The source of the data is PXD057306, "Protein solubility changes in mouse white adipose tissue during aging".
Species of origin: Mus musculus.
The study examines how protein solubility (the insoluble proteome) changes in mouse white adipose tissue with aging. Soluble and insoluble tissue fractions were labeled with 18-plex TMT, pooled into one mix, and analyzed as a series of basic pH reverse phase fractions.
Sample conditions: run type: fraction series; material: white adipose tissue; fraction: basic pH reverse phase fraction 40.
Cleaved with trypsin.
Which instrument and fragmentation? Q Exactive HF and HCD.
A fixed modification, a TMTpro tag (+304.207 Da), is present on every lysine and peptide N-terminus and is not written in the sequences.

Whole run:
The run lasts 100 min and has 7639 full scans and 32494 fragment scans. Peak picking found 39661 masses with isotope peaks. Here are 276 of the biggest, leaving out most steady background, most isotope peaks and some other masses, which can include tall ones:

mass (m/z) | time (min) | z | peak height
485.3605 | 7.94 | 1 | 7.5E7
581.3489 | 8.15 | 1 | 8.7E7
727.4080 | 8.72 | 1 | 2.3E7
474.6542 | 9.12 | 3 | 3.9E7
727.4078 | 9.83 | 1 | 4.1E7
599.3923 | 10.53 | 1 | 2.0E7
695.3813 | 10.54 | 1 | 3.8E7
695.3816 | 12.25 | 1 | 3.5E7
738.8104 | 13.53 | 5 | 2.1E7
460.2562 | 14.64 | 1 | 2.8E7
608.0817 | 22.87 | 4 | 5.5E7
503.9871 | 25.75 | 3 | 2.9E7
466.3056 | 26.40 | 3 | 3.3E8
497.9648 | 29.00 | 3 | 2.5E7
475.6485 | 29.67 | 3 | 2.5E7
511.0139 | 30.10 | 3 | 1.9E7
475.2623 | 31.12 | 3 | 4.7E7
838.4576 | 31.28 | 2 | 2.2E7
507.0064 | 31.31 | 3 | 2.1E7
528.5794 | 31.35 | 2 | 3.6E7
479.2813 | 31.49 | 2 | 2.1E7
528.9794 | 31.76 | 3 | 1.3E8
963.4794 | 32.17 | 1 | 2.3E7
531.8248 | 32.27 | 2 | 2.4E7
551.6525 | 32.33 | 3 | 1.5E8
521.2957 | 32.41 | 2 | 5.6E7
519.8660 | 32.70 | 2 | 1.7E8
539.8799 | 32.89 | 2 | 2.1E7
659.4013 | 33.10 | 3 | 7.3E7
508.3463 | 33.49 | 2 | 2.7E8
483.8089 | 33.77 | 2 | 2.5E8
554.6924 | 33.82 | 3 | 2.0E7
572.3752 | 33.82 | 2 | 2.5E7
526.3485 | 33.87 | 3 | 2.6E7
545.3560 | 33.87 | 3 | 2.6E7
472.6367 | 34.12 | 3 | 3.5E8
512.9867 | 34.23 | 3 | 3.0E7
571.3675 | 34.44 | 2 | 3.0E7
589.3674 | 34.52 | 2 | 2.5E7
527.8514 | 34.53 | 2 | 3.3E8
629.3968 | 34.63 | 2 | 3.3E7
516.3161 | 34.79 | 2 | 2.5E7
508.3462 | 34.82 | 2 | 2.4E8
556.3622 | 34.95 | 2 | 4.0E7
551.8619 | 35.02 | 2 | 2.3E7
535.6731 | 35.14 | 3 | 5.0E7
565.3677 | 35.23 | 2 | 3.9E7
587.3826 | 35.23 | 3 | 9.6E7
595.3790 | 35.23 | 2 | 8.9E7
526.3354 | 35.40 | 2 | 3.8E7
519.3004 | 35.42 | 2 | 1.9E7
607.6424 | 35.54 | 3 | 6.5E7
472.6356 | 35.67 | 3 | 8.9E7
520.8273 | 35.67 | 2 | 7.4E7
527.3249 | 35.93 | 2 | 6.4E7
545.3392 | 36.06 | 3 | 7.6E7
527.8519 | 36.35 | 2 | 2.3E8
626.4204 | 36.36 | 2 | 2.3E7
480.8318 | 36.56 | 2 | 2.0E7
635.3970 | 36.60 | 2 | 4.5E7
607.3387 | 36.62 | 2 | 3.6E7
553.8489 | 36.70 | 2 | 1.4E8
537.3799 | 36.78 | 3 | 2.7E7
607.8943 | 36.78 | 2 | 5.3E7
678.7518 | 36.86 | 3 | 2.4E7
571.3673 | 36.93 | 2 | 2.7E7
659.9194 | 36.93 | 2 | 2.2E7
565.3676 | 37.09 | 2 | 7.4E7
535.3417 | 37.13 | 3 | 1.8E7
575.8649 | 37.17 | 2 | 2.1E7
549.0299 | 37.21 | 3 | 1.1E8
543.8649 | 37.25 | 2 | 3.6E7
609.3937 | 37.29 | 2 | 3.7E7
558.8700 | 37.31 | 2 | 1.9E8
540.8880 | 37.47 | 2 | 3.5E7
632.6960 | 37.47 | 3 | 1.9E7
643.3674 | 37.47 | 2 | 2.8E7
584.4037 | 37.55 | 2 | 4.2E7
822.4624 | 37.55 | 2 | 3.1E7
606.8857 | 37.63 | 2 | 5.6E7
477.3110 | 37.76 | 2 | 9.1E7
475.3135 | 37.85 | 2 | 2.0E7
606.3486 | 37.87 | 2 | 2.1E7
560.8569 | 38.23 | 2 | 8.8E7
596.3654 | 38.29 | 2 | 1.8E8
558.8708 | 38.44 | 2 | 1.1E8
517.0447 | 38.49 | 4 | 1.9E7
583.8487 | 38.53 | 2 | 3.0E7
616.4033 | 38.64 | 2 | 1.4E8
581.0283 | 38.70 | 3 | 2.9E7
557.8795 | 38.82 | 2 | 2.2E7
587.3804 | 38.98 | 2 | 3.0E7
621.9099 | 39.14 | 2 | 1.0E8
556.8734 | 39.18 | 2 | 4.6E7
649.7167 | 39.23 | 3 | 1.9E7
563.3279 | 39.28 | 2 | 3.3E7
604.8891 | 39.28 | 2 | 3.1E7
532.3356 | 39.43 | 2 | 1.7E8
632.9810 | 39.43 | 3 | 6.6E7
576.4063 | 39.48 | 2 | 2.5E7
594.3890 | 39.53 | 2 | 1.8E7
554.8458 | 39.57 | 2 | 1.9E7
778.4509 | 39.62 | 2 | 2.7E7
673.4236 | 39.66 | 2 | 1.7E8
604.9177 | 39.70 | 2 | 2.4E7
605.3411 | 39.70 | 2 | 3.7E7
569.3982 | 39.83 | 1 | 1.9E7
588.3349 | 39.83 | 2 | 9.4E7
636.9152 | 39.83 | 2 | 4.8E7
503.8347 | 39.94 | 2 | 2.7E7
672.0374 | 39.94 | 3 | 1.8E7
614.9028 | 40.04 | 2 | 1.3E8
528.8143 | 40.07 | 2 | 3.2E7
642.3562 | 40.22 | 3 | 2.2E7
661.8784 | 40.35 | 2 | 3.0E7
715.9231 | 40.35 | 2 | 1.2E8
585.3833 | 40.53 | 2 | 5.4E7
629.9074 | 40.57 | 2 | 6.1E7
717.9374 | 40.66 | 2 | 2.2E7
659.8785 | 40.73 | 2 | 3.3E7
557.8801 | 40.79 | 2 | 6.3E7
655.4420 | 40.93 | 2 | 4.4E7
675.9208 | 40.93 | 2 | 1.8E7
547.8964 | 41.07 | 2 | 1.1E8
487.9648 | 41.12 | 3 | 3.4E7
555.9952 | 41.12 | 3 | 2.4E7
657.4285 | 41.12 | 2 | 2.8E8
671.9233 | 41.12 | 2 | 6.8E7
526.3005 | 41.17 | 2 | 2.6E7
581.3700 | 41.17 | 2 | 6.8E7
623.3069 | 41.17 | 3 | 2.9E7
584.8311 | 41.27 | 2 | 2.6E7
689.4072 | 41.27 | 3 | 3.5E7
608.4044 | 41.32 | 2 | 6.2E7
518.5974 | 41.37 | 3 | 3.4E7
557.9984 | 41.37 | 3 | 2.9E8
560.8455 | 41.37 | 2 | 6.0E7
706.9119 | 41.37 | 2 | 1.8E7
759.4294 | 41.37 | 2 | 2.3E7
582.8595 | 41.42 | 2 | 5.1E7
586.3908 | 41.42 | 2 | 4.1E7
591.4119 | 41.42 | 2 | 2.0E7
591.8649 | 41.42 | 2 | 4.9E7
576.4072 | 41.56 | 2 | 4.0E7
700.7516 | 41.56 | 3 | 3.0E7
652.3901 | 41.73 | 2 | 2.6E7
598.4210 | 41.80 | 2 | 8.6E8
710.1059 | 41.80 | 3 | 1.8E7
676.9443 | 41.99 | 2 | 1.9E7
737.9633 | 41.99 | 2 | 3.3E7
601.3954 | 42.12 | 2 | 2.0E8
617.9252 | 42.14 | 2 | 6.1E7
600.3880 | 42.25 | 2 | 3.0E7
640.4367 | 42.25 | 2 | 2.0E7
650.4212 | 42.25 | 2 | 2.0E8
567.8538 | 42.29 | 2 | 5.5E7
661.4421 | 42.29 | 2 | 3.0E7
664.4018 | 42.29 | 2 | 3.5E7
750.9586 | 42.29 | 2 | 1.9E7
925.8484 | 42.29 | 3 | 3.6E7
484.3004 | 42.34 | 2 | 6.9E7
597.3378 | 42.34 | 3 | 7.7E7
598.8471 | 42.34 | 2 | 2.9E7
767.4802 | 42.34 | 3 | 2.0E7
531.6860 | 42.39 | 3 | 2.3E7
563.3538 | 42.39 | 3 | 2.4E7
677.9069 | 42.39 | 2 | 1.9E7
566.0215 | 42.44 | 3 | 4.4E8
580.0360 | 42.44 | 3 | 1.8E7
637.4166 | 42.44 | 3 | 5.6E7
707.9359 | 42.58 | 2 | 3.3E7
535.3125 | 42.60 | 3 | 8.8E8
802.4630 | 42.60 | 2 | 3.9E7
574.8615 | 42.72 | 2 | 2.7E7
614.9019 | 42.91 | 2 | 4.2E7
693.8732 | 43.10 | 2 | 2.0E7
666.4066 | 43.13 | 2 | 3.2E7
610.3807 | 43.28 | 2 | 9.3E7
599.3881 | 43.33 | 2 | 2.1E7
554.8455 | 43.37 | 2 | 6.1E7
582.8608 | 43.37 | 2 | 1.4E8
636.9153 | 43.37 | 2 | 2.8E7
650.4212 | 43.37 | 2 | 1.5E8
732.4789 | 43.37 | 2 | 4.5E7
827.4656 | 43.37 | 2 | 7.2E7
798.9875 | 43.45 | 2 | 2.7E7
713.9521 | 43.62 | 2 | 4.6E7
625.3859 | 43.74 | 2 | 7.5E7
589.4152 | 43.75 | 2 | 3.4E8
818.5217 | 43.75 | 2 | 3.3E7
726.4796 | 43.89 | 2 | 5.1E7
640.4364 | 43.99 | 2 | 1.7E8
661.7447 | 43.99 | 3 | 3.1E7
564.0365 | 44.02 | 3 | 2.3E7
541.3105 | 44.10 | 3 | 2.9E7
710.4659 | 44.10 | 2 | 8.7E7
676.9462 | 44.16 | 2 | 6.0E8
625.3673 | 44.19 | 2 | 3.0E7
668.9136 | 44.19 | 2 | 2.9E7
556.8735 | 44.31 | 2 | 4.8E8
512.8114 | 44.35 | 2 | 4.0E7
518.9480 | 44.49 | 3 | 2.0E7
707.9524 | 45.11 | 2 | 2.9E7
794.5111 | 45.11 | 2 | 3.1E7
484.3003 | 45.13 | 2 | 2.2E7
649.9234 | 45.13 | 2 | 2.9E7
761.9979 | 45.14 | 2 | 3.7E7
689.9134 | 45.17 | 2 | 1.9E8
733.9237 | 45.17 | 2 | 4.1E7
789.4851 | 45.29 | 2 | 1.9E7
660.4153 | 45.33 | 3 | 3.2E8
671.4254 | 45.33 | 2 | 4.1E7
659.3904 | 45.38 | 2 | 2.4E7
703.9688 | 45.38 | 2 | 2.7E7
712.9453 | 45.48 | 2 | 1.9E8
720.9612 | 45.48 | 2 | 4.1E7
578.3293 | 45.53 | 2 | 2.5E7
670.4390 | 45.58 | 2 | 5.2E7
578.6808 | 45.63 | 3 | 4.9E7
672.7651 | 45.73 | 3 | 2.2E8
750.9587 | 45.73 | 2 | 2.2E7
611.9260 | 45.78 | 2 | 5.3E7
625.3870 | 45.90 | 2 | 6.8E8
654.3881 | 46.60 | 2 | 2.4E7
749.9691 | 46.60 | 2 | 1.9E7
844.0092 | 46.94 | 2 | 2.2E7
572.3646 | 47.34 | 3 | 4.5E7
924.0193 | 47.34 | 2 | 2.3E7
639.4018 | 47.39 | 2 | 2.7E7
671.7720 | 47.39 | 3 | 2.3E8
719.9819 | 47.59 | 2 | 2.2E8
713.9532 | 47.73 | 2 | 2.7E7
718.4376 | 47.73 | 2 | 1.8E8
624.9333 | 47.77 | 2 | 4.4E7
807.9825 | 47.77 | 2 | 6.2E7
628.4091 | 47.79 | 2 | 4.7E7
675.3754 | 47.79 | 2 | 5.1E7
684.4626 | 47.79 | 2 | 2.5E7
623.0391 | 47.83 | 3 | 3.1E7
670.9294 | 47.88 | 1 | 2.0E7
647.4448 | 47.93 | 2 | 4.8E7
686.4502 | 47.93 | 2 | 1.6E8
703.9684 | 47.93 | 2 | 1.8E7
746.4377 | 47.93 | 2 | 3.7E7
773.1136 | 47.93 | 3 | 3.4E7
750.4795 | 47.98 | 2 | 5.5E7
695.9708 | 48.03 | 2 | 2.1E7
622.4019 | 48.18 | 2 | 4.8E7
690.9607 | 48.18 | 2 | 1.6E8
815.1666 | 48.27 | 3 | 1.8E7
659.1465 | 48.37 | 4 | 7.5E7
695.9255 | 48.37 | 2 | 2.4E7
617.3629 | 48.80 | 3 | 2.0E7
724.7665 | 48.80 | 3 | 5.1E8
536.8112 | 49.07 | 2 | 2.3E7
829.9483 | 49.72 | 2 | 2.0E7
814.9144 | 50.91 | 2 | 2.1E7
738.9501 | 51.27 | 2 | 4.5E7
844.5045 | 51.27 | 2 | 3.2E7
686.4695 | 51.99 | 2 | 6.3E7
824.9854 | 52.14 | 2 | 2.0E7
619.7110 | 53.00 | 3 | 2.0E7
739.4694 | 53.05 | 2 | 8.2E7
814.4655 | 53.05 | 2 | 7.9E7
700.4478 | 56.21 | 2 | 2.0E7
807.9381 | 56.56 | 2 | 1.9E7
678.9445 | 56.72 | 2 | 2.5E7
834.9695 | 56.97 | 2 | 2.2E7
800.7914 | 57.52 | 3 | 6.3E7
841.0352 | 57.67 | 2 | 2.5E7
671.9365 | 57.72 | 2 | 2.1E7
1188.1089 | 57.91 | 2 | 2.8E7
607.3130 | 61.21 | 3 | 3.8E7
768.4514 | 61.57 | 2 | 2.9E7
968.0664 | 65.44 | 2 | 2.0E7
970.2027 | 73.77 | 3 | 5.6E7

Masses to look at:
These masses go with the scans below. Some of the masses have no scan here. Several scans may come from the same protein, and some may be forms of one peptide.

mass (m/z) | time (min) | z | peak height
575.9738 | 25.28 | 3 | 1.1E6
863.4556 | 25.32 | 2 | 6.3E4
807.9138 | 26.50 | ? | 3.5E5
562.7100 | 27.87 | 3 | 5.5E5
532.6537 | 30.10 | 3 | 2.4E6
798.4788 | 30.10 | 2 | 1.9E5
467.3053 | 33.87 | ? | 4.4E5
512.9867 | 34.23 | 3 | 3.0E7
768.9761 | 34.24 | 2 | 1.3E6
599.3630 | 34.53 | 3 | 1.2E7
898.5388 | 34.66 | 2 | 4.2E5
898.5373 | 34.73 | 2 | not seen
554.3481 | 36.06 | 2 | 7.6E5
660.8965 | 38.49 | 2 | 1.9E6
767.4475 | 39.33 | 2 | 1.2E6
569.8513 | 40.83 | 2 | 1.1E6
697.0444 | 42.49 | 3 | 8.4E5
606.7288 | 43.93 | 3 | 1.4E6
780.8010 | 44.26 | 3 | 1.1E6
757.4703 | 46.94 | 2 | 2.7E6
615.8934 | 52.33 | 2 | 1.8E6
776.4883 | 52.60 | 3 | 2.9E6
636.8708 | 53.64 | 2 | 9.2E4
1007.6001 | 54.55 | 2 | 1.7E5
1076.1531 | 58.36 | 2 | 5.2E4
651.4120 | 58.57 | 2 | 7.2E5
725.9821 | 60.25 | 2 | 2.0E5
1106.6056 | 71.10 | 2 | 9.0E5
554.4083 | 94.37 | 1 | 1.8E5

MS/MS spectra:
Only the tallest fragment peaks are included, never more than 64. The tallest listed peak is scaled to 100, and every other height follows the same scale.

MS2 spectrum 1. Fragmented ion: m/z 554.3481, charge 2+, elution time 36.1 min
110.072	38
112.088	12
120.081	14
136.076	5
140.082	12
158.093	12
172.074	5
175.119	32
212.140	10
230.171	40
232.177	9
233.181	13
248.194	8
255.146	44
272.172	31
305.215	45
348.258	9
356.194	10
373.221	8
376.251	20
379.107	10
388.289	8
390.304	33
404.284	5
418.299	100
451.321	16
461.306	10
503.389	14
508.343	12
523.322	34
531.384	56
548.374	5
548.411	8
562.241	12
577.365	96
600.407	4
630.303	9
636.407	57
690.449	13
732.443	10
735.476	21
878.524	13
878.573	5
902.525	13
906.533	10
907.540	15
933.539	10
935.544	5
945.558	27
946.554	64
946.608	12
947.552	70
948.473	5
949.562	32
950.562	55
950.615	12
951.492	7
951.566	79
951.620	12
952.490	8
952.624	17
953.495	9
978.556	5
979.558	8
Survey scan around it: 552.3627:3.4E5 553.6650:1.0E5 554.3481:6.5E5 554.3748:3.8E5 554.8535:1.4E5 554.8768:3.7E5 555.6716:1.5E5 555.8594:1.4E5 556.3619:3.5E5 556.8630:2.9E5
Fragment matches: immonium R-NH3 (112.09) | immonium F (120.08) | y1-NH3 (158.09) | y1 (175.12) | y2-NH3 (255.15) | y2 (272.17) | tag ion (305.22) | a1 (348.26) | y3-NH3 (356.19) | y3 (373.22) | b1 (376.25) | b2 (523.32) | b3 (636.41) | y6 (732.44) | b4 (735.48)
Interpretation: AFLVTPR
Chance of being right: 99%

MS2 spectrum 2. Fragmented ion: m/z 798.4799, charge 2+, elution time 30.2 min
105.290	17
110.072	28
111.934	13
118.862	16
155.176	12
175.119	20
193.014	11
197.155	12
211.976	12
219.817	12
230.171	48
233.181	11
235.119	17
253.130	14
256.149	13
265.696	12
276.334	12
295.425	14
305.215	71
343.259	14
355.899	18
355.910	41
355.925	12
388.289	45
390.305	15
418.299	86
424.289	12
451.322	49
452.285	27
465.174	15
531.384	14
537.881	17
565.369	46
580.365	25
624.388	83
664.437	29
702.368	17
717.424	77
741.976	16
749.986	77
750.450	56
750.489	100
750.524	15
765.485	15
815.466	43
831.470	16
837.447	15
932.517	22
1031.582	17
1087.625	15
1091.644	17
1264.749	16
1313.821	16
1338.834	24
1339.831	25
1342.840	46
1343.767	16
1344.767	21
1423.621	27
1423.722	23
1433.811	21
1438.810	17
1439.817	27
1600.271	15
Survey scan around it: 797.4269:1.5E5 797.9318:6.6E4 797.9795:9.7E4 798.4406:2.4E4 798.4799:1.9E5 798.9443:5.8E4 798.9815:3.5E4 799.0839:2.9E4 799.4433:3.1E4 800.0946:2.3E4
Fragment matches: immonium H (110.07) | tag ion (305.22) | a1 (390.31) | b1 (418.30) | y1 (451.32) | b2 (565.37) | y2 (580.37) | b3 (664.44) | y3 (717.42) | b4 (765.49) | y4 (831.47) | y5 (932.52) | y6 (1031.58)
Interpretation: LFVTNHEK
Chance of being right: 99%

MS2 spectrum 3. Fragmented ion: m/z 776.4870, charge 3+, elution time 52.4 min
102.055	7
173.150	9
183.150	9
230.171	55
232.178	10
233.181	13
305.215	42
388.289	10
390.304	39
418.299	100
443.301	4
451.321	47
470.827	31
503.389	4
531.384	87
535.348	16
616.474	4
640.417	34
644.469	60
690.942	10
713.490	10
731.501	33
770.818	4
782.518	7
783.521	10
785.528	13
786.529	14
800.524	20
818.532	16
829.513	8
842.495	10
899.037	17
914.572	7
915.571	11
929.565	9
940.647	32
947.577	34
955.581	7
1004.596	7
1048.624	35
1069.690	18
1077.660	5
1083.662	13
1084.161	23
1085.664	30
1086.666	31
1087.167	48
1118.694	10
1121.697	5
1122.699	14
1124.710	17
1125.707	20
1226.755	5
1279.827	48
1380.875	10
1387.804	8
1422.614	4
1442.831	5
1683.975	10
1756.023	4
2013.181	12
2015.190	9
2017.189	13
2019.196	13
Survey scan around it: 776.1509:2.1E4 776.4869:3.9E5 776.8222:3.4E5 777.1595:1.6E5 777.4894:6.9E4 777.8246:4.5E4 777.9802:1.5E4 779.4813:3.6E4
Fragment matches: immonium E (102.06) | tag ion (305.22) | a1 (390.30) | b1 (418.30) | y1 (451.32) | y3^2 (470.83) | a2 (503.39) | b2 (531.38) | y4^2 (535.35) | a3 (616.47) | y6^2 (640.42) | b3 (644.47) | y7^2 (690.94) | b4-H2O (713.49) | b4 (731.50) | p-NH3^3 (770.82) | b5-H2O (800.52) | b5 (818.53) | int. PIEGK (829.51) | y10^2 (842.50) | y11^2 (899.04) | b6-H2O (929.57) | y3 (940.65) | b6 (947.58) | y12^2 (955.58) | b7 (1048.62) | y4 (1069.69) | y6 (1279.83) | y7 (1380.88) | b10 (1387.80) | y10 (1683.98)
Interpretation: LLLSSETPIEGKK
Chance of being right: 99%

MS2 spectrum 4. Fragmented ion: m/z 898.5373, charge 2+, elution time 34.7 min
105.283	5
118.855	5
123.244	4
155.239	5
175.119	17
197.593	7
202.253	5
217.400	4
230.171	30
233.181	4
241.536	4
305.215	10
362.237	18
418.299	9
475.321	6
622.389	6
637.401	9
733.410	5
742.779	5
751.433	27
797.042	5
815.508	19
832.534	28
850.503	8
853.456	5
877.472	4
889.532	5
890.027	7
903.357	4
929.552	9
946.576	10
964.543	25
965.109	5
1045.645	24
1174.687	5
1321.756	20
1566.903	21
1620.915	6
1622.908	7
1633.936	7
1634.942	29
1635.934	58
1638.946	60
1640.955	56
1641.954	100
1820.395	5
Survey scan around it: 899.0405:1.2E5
Fragment matches: y1 (175.12) | tag ion (305.22) | b1 (362.24) | b2 (475.32) | b3 (622.39) | b4 (751.43) | y4-NH3 (815.51) | y4 (832.53) | b5 (850.50) | p-H2O^2 (889.53) | p-NH3^2 (890.03) | y5-NH3 (929.55) | y5 (946.58) | b6 (964.54) | y6 (1045.65) | y7 (1174.69) | y8 (1321.76)
Interpretation: GLFEVNPQKR
Chance of being right: 99%

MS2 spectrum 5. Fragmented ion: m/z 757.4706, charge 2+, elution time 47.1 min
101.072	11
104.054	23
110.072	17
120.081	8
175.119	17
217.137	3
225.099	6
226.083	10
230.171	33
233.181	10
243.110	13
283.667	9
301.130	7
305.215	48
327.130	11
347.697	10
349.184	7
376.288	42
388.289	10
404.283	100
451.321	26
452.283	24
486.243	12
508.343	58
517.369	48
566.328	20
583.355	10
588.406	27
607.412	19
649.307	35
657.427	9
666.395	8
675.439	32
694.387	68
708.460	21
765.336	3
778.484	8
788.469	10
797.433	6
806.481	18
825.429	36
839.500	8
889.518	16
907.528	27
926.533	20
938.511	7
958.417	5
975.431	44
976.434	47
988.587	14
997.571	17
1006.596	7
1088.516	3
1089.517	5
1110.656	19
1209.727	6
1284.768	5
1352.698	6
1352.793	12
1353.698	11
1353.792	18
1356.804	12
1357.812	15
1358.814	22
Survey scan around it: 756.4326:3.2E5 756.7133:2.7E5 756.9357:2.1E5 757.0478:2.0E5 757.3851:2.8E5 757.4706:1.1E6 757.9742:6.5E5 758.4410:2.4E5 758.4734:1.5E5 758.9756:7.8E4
Fragment matches: immonium M (104.05) | tag ion (305.22) | a1 (376.29) | b1 (404.28) | y1 (451.32) | y2 (508.34) | b2 (517.37) | b3 (588.41) | y3 (607.41) | b4-H2O (657.43) | b4 (675.44) | y4 (708.46) | a5 (778.48) | b5-H2O (788.47) | b5 (806.48) | y5 (839.50) | b6-H2O (889.52) | b6 (907.53) | y6 (926.53) | b7-H2O (988.59) | y7 (997.57) | b7 (1006.60) | y8 (1110.66)
Interpretation: VIASMTVGK
Chance of being right: 99%
Probably co-isolated: FNQMLNQIPNDYHSSR (3+), giving y1 (175.12) | y3 (349.18) | y4 (486.24) | b2 (566.33) | y5 (649.31) | b3 (694.39) | b4 (825.43) | b5 (938.51) | y8 (975.43) | y9 (1088.52)

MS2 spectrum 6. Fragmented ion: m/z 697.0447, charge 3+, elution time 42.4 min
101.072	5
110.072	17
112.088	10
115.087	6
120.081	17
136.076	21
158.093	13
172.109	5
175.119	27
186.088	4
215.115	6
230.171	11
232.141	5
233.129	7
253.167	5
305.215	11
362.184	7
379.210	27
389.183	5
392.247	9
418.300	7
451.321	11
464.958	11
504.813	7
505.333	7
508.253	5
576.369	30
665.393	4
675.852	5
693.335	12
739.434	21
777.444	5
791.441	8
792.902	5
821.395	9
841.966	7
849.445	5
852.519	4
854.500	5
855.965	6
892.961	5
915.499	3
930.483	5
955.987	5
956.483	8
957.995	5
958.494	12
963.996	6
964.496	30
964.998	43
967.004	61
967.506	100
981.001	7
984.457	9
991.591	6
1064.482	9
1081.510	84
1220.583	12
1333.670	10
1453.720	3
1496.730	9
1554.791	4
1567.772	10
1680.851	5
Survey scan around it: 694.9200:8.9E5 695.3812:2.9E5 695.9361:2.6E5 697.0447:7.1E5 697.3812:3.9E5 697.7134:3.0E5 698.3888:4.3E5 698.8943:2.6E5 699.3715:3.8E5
Fragment matches: immonium Q (101.07) | immonium R-NH3 (112.09) | immonium F (120.08) | immonium Y (136.08) | y1-NH3 (158.09) | y1 (175.12) | int. QG (186.09) | y2-NH3 (215.12) | y2 (232.14) | tag ion (305.22) | y3-NH3 (362.18) | y3 (379.21) | int. PYQ (389.18) | b1 (392.25) | b6^2 (504.81) | b2 (505.33) | y4 (508.25) | b3 (576.37) | y11^2 (675.85) | y6 (693.34) | b4 (739.43) | b11^2 (791.44) | y13^2 (792.90) | y7 (821.40) | y14^2 (849.45) | b5 (852.52) | b12^2 (855.97) | y8 (984.46) | b6-NH3 (991.59) | y9-NH3 (1064.48) | y9 (1081.51) | y10-NH3 (1220.58) | y11-NH3 (1333.67) | y12-NH3 (1496.73) | y13-NH3 (1567.77) | y14-NH3 (1680.85)
Interpretation: SLAYLRPYQGQEFGR
Chance of being right: 99%

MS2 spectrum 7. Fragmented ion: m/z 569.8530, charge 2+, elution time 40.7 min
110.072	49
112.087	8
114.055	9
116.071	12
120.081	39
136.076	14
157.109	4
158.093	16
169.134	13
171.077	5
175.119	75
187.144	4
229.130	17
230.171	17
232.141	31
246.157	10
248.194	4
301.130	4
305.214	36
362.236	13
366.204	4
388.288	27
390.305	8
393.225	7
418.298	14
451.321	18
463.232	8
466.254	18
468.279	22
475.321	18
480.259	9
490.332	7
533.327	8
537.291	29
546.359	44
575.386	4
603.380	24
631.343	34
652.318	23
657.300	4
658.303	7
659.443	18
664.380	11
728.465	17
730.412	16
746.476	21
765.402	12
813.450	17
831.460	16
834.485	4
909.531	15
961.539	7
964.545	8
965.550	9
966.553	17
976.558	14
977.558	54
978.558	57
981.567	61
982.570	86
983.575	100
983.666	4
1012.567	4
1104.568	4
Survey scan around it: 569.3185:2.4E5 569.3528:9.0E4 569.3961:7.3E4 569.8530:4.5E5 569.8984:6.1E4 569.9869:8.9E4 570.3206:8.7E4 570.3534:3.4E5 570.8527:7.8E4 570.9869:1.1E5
Fragment matches: immonium R-NH3 (112.09) | immonium F (120.08) | y1-H2O (157.11) | y1-NH3 (158.09) | y1 (175.12) | y2-NH3 (229.13) | y2 (246.16) | tag ion (305.21) | b1 (362.24) | y3 (393.23) | y4-NH3 (463.23) | b2 (475.32) | y4 (480.26) | b3 (546.36) | b4 (659.44) | y6 (664.38) | b5-H2O (728.47) | b5 (746.48)
Interpretation: GIAISFAR
Chance of being right: 99%

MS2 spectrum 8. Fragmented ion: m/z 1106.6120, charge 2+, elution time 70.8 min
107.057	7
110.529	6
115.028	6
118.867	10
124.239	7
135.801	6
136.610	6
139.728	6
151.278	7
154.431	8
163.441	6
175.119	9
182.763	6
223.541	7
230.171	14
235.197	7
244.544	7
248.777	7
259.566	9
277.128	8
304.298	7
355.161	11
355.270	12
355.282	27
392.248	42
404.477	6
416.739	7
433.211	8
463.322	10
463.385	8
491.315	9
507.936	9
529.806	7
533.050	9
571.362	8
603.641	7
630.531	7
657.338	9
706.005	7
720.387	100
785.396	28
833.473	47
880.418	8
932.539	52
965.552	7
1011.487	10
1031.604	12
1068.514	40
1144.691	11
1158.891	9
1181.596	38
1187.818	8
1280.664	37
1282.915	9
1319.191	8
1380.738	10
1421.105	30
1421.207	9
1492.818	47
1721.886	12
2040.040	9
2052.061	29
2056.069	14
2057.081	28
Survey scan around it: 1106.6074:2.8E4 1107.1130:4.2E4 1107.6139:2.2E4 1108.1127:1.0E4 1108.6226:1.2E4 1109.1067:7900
Fragment matches: y1 (175.12) | int. PEQ (355.16) | b1 (392.25) | a2 (463.32) | b2 (491.32) | y5 (657.34) | b4 (720.39) | y6 (785.40) | b5 (833.47) | b6 (932.54) | y8 (1011.49) | b7 (1031.60) | y9 (1068.51) | b8 (1144.69) | y10 (1181.60) | y11 (1280.66) | y13 (1492.82) | y15 (1721.89)
Interpretation: SVNDIVVLGPEQFYATR
Chance of being right: 90%

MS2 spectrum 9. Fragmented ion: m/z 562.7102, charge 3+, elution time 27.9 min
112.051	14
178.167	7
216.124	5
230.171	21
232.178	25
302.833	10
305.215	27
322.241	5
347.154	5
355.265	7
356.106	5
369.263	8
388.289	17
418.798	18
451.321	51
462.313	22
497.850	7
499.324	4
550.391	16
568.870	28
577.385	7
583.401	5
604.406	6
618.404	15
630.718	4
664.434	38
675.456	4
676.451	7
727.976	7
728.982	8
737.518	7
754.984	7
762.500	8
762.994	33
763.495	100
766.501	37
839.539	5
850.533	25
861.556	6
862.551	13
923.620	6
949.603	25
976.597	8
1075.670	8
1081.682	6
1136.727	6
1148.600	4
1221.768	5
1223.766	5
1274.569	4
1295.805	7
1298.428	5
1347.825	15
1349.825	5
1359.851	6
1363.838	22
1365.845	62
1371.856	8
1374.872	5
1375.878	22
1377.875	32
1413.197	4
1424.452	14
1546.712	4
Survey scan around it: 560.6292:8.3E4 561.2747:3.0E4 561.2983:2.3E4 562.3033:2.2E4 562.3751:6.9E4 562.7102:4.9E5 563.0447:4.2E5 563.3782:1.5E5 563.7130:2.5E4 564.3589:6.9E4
Fragment matches: tag ion (305.22) | b1^2 (369.26) | b2^2 (418.80) | y1 (451.32) | b3^2 (462.31) | y2 (550.39) | b5^2 (568.87) | b6^2 (618.40) | y3 (664.43) | b1 (737.52) | y4 (763.50) | y5 (850.53) | b3 (923.62) | y6 (949.60) | b5 (1136.73)
Interpretation: KVSVNVK
Chance of being right: 99%

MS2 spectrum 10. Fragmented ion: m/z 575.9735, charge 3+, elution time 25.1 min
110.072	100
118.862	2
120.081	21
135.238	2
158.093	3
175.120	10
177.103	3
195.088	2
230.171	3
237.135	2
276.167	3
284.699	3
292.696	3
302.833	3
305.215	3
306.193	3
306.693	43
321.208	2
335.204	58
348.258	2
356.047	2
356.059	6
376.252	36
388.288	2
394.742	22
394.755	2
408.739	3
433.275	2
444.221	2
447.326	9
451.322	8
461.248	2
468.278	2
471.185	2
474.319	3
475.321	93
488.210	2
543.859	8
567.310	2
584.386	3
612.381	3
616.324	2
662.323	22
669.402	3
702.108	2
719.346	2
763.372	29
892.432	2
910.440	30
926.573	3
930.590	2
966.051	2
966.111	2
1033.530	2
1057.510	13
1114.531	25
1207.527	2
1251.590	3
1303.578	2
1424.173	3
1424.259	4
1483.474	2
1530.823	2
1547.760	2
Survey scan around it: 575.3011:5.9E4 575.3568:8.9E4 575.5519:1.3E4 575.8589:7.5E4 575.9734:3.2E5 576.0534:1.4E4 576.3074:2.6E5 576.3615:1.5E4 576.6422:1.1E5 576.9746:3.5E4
Fragment matches: immonium H (110.07) | immonium F (120.08) | y1-NH3 (158.09) | y1 (175.12) | int. HG (195.09) | int. VH (237.14) | y2 (276.17) | tag ion (305.22) | b3^2 (306.69) | b4^2 (335.20) | a1 (348.26) | b1 (376.25) | b5^2 (408.74) | y4-NH3 (444.22) | a2 (447.33) | y4 (461.25) | b2 (475.32) | b8-H2O^2 (567.31) | a3 (584.39) | b3 (612.38) | y6 (662.32) | b4 (669.40) | y7 (763.37) | y8-H2O (892.43) | y8 (910.44) | y9 (1057.51) | y10 (1114.53) | y11 (1251.59)
Interpretation: AVHGFFTSNNATR
Chance of being right: 99%

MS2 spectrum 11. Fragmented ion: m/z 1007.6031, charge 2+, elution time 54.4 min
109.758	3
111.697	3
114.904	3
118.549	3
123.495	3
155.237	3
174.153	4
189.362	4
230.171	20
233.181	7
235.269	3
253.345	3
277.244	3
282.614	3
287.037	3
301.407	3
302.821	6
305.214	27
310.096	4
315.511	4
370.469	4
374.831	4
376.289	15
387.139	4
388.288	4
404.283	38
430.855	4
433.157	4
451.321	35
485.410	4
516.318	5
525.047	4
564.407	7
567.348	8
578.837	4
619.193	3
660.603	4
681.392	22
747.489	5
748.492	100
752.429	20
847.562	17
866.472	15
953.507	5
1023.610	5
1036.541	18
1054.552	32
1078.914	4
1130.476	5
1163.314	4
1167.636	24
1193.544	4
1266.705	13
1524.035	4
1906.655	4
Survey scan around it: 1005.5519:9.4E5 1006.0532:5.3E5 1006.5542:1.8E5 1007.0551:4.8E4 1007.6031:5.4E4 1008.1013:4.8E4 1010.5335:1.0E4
Fragment matches: tag ion (305.21) | a1 (376.29) | b1 (404.28) | y1 (451.32) | y2 (564.41) | b2 (567.35) | b3 (681.39) | y4 (748.49) | b4 (752.43) | y5 (847.56) | b5 (866.47) | b6 (953.51) | b7-H2O (1036.54) | b7 (1054.55) | b8 (1167.64) | b9 (1266.71)
Interpretation: VYNANSTIVPSLK
Chance of being right: 99%

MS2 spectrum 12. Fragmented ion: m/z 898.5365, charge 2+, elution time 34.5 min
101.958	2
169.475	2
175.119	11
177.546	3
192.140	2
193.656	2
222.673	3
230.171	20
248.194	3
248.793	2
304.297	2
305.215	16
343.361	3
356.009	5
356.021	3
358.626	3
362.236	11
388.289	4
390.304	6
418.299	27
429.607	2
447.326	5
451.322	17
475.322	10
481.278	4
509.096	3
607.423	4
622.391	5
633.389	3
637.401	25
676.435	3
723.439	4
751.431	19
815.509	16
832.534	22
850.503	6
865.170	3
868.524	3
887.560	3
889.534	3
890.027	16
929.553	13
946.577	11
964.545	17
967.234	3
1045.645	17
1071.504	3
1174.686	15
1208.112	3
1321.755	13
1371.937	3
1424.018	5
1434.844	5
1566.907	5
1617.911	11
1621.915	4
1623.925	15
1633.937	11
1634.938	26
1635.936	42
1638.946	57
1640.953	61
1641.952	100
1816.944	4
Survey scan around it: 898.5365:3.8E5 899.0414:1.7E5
Same precursor as scan 4 and at about the same time. Recurring here: scan 4's b5, b6, y1, y4, y5, y6, y7 and y8.
Fragment matches: y1 (175.12) | tag ion (305.22) | b1 (362.24) | a2 (447.33) | b2 (475.32) | y2 (607.42) | b3 (622.39) | a4 (723.44) | b4 (751.43) | y4-NH3 (815.51) | y4 (832.53) | b5 (850.50) | p-H2O^2 (889.53) | p-NH3^2 (890.03) | y5-NH3 (929.55) | y5 (946.58) | b6 (964.55) | y6 (1045.65) | y7 (1174.69) | y8 (1321.76) | y9 (1434.84)
Interpretation: GLFEVNPQKR
Chance of being right: 90%

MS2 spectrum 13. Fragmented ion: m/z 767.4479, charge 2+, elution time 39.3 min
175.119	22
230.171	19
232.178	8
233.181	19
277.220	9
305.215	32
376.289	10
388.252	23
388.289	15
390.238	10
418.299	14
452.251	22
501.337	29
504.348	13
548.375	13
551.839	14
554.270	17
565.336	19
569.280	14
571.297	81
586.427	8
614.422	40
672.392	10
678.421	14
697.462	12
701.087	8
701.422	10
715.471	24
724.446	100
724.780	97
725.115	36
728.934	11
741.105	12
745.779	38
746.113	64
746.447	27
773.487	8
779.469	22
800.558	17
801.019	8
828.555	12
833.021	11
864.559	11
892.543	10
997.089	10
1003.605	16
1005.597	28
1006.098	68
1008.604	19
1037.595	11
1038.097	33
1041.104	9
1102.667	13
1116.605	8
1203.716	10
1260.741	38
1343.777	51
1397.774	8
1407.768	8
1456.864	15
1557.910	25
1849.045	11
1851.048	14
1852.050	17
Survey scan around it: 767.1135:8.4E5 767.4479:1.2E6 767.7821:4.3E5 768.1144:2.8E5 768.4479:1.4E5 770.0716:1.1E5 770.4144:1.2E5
Fragment matches: tag ion (305.22) | b1 (418.30) | y2 (548.38) | y7 (1116.61)
Interpretation: IFYNSGPK
Chance of being right: 35%

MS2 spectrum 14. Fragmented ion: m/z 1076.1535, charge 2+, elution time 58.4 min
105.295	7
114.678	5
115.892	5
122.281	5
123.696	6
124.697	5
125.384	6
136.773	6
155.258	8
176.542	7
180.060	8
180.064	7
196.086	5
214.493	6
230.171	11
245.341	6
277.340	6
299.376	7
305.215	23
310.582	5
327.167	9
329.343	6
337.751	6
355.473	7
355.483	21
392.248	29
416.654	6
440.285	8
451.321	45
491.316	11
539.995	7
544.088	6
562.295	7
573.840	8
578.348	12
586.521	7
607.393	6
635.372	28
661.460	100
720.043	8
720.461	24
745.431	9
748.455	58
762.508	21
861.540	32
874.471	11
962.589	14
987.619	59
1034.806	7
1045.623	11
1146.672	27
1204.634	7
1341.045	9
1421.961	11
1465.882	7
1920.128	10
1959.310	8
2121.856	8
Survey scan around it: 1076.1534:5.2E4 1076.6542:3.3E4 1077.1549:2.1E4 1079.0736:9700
Fragment matches: tag ion (305.22) | int. TPQ (327.17) | b1 (392.25) | y1 (451.32) | b2 (491.32) | b3 (578.35) | b4 (635.37) | y3 (661.46) | a5 (720.46) | b5 (748.46) | y4 (762.51) | b6 (861.54) | b7 (962.59) | y6 (987.62) | b8-H2O (1045.62) | b9-H2O (1146.67)
Interpretation: SVSGLLTTTPQTPIK
Chance of being right: 99%

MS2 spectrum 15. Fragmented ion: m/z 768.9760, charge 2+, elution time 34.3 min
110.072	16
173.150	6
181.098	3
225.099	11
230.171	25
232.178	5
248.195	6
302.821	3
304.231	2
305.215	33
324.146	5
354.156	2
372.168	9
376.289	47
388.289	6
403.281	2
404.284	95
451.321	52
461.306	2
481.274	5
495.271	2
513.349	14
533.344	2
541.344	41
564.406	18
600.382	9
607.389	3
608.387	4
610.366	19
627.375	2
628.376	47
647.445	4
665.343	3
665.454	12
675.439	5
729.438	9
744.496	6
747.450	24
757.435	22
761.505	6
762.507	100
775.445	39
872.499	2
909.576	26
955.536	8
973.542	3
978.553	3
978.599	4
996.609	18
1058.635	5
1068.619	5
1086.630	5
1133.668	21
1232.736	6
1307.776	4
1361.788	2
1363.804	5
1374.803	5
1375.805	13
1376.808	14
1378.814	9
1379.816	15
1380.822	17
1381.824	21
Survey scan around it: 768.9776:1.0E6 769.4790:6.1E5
Fragment matches: immonium H (110.07) | int. HS (225.10) | tag ion (305.22) | int. HSF-H2O (354.16) | int. HSF (372.17) | a1 (376.29) | b1 (404.28) | y1 (451.32) | a2 (513.35) | b2 (541.34) | y2 (564.41) | a3 (600.38) | b3-H2O (610.37) | b3 (628.38) | y3-H2O (647.45) | y3 (665.45) | y4-H2O (744.50) | a4 (747.45) | b4-H2O (757.44) | y4 (762.51) | b4 (775.45) | b5 (872.50) | y5 (909.58) | b6-H2O (955.54) | b6 (973.54) | y6-H2O (978.60) | y6 (996.61) | a7 (1058.64) | b7-H2O (1068.62) | b7 (1086.63) | y7 (1133.67)
Interpretation: VHSFPTLK
Chance of being right: 99%

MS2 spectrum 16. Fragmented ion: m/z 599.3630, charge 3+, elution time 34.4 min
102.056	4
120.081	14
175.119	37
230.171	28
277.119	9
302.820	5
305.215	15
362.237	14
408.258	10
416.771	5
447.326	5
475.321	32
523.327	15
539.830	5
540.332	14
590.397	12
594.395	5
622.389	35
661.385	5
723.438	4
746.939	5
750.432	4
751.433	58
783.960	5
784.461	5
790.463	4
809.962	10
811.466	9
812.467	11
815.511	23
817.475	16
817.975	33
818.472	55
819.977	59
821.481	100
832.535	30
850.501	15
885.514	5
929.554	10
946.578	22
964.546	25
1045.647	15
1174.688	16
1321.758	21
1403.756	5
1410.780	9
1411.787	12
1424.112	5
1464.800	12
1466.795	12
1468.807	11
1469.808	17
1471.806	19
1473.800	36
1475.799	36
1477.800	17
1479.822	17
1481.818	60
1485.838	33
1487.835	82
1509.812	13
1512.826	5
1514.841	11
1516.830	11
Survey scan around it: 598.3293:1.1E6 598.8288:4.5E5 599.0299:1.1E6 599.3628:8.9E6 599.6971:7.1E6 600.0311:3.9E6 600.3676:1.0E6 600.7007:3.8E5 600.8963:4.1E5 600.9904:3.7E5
Same neutral mass as scan 4, in a different charge state and at about the same time. The peaks in common include that scan's b5, b6, y1, y4, y5, y6, y7 and y8.
Fragment matches: immonium E (102.06) | immonium F (120.08) | y1 (175.12) | tag ion (305.22) | b1 (362.24) | y4-NH3^2 (408.26) | y4^2 (416.77) | a2 (447.33) | b2 (475.32) | y6^2 (523.33) | y2-NH3 (590.40) | a3 (594.40) | b3 (622.39) | y8^2 (661.39) | a4 (723.44) | b4 (751.43) | y4-NH3 (815.51) | y4 (832.54) | b5 (850.50) | y5-NH3 (929.55) | y5 (946.58) | b6 (964.55) | y6 (1045.65) | y7 (1174.69) | y8 (1321.76)
Interpretation: GLFEVNPQKR
Chance of being right: 99%

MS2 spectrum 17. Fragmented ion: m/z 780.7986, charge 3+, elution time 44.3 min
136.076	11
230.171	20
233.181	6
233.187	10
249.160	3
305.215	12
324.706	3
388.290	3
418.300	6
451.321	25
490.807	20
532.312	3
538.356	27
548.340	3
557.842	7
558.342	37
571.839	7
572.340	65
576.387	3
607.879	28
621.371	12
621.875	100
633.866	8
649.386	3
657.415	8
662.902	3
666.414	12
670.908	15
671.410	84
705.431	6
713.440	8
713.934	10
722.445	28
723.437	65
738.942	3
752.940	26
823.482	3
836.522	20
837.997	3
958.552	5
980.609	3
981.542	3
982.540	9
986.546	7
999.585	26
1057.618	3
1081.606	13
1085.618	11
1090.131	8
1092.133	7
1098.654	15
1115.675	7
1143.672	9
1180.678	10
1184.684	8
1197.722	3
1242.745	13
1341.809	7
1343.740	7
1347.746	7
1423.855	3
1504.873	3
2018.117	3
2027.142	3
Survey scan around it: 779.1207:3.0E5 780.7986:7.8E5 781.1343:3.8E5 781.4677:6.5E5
Fragment matches: immonium Y (136.08) | tag ion (305.22) | y3-H2O^2 (324.71) | y1 (451.32) | b3^2 (490.81) | y2 (538.36) | b4^2 (572.34) | b5^2 (621.88) | y3-NH3 (649.39) | b6-NH3^2 (662.90) | y3 (666.41) | b6^2 (671.41) | y4-H2O (705.43) | y4 (723.44) | b7^2 (752.94) | y5 (836.52) | b9^2 (838.00) | b3 (980.61) | y6 (999.59) | y7 (1098.65) | a4 (1115.68) | b4 (1143.67) | y8 (1197.72) | b5 (1242.75) | b6 (1341.81) | b7 (1504.87)
Interpretation: KENYVVYLGQSK
Chance of being right: 99%

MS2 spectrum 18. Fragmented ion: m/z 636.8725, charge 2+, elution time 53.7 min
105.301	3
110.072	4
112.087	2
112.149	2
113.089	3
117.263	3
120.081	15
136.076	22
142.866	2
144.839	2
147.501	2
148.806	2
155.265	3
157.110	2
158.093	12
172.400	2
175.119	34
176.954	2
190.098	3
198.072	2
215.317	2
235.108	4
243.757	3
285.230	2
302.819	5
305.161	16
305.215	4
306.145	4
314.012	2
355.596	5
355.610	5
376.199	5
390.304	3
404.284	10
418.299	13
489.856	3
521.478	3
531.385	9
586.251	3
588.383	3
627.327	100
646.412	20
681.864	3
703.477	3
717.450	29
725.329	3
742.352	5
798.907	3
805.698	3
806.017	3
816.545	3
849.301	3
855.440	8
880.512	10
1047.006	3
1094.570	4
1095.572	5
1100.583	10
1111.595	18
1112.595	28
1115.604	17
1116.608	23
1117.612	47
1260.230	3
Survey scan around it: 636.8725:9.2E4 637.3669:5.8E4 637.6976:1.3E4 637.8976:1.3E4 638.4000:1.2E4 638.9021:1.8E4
Fragment matches: immonium R-NH3 (112.09) | immonium F (120.08) | immonium Y (136.08) | y1-H2O (157.11) | y1-NH3 (158.09) | y1 (175.12) | int. AY (235.11) | y2-NH3 (305.16) | tag ion (305.22) | int. AYA (306.15) | y3-NH3 (376.20) | a1 (390.30) | b1 (418.30) | b2 (531.39) | y5 (627.33) | b3 (646.41) | b4 (717.45) | y6-NH3 (725.33) | y6 (742.35) | y7 (855.44) | b5 (880.51)
Interpretation: LIDAYAFR
Chance of being right: 99%

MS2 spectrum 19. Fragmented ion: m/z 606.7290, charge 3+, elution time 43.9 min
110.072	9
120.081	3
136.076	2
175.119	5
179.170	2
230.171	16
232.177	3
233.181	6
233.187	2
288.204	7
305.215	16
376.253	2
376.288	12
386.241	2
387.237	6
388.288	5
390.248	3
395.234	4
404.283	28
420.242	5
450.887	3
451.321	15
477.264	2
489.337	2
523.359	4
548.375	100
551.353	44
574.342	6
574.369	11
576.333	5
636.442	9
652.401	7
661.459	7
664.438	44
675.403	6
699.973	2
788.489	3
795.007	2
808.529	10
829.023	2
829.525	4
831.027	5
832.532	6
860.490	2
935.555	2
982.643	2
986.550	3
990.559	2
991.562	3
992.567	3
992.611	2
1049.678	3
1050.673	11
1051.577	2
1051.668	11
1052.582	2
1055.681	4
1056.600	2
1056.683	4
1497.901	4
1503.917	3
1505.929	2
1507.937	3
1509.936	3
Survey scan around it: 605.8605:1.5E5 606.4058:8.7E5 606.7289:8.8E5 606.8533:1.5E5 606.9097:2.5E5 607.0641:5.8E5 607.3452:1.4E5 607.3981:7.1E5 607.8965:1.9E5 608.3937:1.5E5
Fragment matches: immonium F (120.08) | tag ion (305.22) | b1 (420.24) | y1 (451.32) | b2 (477.26) | b3 (576.33) | b4 (675.40) | y7^2 (699.97) | b5 (788.49) | b6 (935.56)
Interpretation: DGVVLFKK
Chance of being right: 90%

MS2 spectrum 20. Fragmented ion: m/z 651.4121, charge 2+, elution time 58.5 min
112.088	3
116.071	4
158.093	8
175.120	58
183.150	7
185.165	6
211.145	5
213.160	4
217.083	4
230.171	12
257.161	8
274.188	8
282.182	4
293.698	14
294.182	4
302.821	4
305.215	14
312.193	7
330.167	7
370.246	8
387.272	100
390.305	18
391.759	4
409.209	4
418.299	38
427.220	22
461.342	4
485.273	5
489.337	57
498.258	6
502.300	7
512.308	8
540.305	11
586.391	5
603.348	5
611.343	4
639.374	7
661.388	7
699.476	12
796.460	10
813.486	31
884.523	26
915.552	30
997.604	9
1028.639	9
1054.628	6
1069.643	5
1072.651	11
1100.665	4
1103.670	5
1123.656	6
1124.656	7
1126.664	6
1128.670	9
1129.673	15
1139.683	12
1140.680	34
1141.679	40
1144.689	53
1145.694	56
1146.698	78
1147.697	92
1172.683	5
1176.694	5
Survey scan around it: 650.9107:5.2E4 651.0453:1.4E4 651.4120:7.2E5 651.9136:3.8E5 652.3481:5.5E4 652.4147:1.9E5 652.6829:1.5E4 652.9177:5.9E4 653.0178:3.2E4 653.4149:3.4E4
Fragment matches: immonium R-NH3 (112.09) | y1-NH3 (158.09) | y1 (175.12) | int. PI-CO (183.15) | int. LV-CO (185.17) | int. PI (211.15) | int. LV (213.16) | int. TD (217.08) | y2-NH3 (257.16) | y2 (274.19) | int. API (282.18) | int. PIT-H2O (294.18) | tag ion (305.22) | int. PIT (312.19) | int. ITD (330.17) | y3-NH3 (370.25) | y3 (387.27) | a1 (390.31) | b1 (418.30) | int. PITD (427.22) | a2 (461.34) | y4-NH3 (485.27) | b2 (489.34) | y4 (502.30) | int. PITDL (540.31) | b3 (586.39) | y5 (603.35) | int. PITDLV (639.37) | b4 (699.48) | y7-NH3 (796.46) | y7 (813.49) | y8 (884.52) | b6 (915.55) | b7 (1028.64)
Interpretation: LAPITDLVR
Chance of being right: 99%

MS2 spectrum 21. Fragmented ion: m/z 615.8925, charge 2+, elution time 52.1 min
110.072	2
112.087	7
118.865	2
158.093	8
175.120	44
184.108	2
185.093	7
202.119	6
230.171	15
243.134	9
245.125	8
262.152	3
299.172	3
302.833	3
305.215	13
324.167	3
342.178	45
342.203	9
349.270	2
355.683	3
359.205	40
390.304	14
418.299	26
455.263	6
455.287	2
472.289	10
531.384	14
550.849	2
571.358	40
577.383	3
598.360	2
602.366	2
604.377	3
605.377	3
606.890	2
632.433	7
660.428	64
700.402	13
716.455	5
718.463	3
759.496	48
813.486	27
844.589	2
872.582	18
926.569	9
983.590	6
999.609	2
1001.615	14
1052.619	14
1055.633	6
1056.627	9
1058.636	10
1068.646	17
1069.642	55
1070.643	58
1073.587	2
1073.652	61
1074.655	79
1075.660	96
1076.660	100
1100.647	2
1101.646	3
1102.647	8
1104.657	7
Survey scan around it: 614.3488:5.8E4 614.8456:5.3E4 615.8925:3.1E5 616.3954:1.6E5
Fragment matches: immonium R-NH3 (112.09) | y1-NH3 (158.09) | y1 (175.12) | y2-NH3 (245.13) | y2 (262.15) | tag ion (305.22) | y3-NH3 (342.18) | int. LEV (342.20) | y3 (359.21) | a1 (390.30) | b1 (418.30) | y4-NH3 (455.26) | int. LEVI (455.29) | y4 (472.29) | b2 (531.38) | y5 (571.36) | p-H2O^2 (606.89) | a3 (632.43) | b3 (660.43) | y6 (700.40) | b4 (759.50) | y7 (813.49) | a5 (844.59) | b5 (872.58)
Interpretation: LLEVIPSR
Chance of being right: 99%

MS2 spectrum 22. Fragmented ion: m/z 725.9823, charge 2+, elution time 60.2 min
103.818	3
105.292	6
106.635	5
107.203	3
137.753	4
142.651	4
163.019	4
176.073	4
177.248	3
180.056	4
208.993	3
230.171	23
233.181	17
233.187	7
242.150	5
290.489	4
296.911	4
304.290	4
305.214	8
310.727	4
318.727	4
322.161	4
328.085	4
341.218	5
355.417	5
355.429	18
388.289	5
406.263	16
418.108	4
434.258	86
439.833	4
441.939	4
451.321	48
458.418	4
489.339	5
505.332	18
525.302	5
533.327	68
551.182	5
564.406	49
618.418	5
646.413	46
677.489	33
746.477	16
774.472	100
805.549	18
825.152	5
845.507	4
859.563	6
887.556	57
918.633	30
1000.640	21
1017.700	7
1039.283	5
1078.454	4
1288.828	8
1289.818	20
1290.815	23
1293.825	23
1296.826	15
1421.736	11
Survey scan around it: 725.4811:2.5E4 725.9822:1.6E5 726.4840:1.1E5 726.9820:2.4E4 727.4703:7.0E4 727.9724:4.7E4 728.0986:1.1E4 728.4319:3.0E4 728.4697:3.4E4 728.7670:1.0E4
Fragment matches: int. IQ (242.15) | tag ion (305.21) | int. VIQ (341.22) | a1 (406.26) | b1 (434.26) | y1 (451.32) | a2 (505.33) | b2 (533.33) | y2 (564.41) | a3 (618.42) | b3 (646.41) | y3 (677.49) | a4 (746.48) | b4 (774.47) | y4 (805.55) | a5 (859.56) | b5 (887.56) | y5 (918.63) | b6 (1000.64) | y6 (1017.70)
Interpretation: EVIQLIK
Chance of being right: 65%
Also possible: EVLQLLK, 10%; EVLQILK, 10%; EVIQILK, 10%

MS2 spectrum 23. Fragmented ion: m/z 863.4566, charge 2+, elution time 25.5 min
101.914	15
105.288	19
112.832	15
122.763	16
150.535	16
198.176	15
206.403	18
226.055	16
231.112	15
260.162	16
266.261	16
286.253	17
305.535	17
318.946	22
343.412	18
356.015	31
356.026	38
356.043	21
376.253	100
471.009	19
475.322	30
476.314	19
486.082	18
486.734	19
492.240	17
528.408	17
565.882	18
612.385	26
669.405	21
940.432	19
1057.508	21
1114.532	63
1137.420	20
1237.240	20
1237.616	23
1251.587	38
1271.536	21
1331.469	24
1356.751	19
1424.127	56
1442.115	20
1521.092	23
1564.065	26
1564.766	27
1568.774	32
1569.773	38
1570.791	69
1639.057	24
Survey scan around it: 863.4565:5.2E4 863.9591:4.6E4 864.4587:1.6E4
The same neutral mass as scan 10, in a different charge state and at about the same time. The peaks in common include that scan's b1, b2, b3, b4, y9, y10 and y11.
Fragment matches: b1 (376.25) | b2 (475.32) | b3 (612.39) | b4 (669.41) | y9 (1057.51) | y10 (1114.53) | y11 (1251.59)
Interpretation: AVHGFFTSNNATR
Chance of being right: 90%

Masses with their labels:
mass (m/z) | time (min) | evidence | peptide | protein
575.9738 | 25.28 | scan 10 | AVHGFFTSNNATR | Psmd3
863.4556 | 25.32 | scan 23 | AVHGFFTSNNATR | Psmd3
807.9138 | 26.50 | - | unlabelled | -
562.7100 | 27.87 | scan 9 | KVSVNVK | Cavin1
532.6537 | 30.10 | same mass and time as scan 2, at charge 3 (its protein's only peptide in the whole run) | LFVTNHEK | Mbl1 (rests on one peptide)
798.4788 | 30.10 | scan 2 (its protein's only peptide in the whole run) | LFVTNHEK | Mbl1 (rests on one peptide)
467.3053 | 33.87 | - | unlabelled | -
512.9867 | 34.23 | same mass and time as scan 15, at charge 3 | VHSFPTLK | P4hb
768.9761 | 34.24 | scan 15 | VHSFPTLK | P4hb
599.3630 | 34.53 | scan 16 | GLFEVNPQKR | Apmap
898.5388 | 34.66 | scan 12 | GLFEVNPQKR | Apmap
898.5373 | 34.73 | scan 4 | GLFEVNPQKR | Apmap
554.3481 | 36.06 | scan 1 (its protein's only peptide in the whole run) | AFLVTPR | Apom (rests on one peptide)
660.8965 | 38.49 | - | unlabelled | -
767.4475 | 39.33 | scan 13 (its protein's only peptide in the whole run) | IFYNSGPK (only a guess) | Tdrd3, if the peptide is right (rests on one peptide)
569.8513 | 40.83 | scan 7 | GIAISFAR | Ehhadh
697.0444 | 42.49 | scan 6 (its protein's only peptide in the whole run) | SLAYLRPYQGQEFGR | Nbas (rests on one peptide)
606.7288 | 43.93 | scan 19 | DGVVLFKK | P4hb
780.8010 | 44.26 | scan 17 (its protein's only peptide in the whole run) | KENYVVYLGQSK | Plau (rests on one peptide)
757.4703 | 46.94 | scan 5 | VIASMTVGK | Ap1b1
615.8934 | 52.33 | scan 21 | LLEVIPSR | Ehhadh
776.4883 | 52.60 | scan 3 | LLLSSETPIEGKK | Apmap
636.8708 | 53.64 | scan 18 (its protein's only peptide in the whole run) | LIDAYAFR | Phkg1 (rests on one peptide)
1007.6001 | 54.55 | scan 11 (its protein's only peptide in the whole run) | VYNANSTIVPSLK | Aaas (rests on one peptide)
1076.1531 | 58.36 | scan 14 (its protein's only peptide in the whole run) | SVSGLLTTTPQTPIK | Stk17b (rests on one peptide)
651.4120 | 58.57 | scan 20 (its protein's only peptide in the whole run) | LAPITDLVR | C6 (rests on one peptide)
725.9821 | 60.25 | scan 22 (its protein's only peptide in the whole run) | EVIQLIK (I or L uncertain) | Smg5 (or a close relative) (rests on one peptide)
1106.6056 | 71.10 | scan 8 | SVNDIVVLGPEQFYATR | Pon3
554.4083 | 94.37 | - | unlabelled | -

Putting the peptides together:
- Scans 3, 4, 12 and 16: 2 peptides of Adipocyte plasma membrane-associated protein (Apmap, Q9D7N9). These scans cover residues 170-179 and 183-195 of its 415 residues.
- Scans 7 and 21: 2 peptides of Peroxisomal bifunctional enzyme (Ehhadh, Q9DBM2). These scans cover residues 309-316 and 437-444 of its 718 residues.
- Scans 15 and 19: 2 peptides of Protein disulfide-isomerase (P4hb, P09103). These scans cover residues 203-210 and 439-446 of its 509 residues.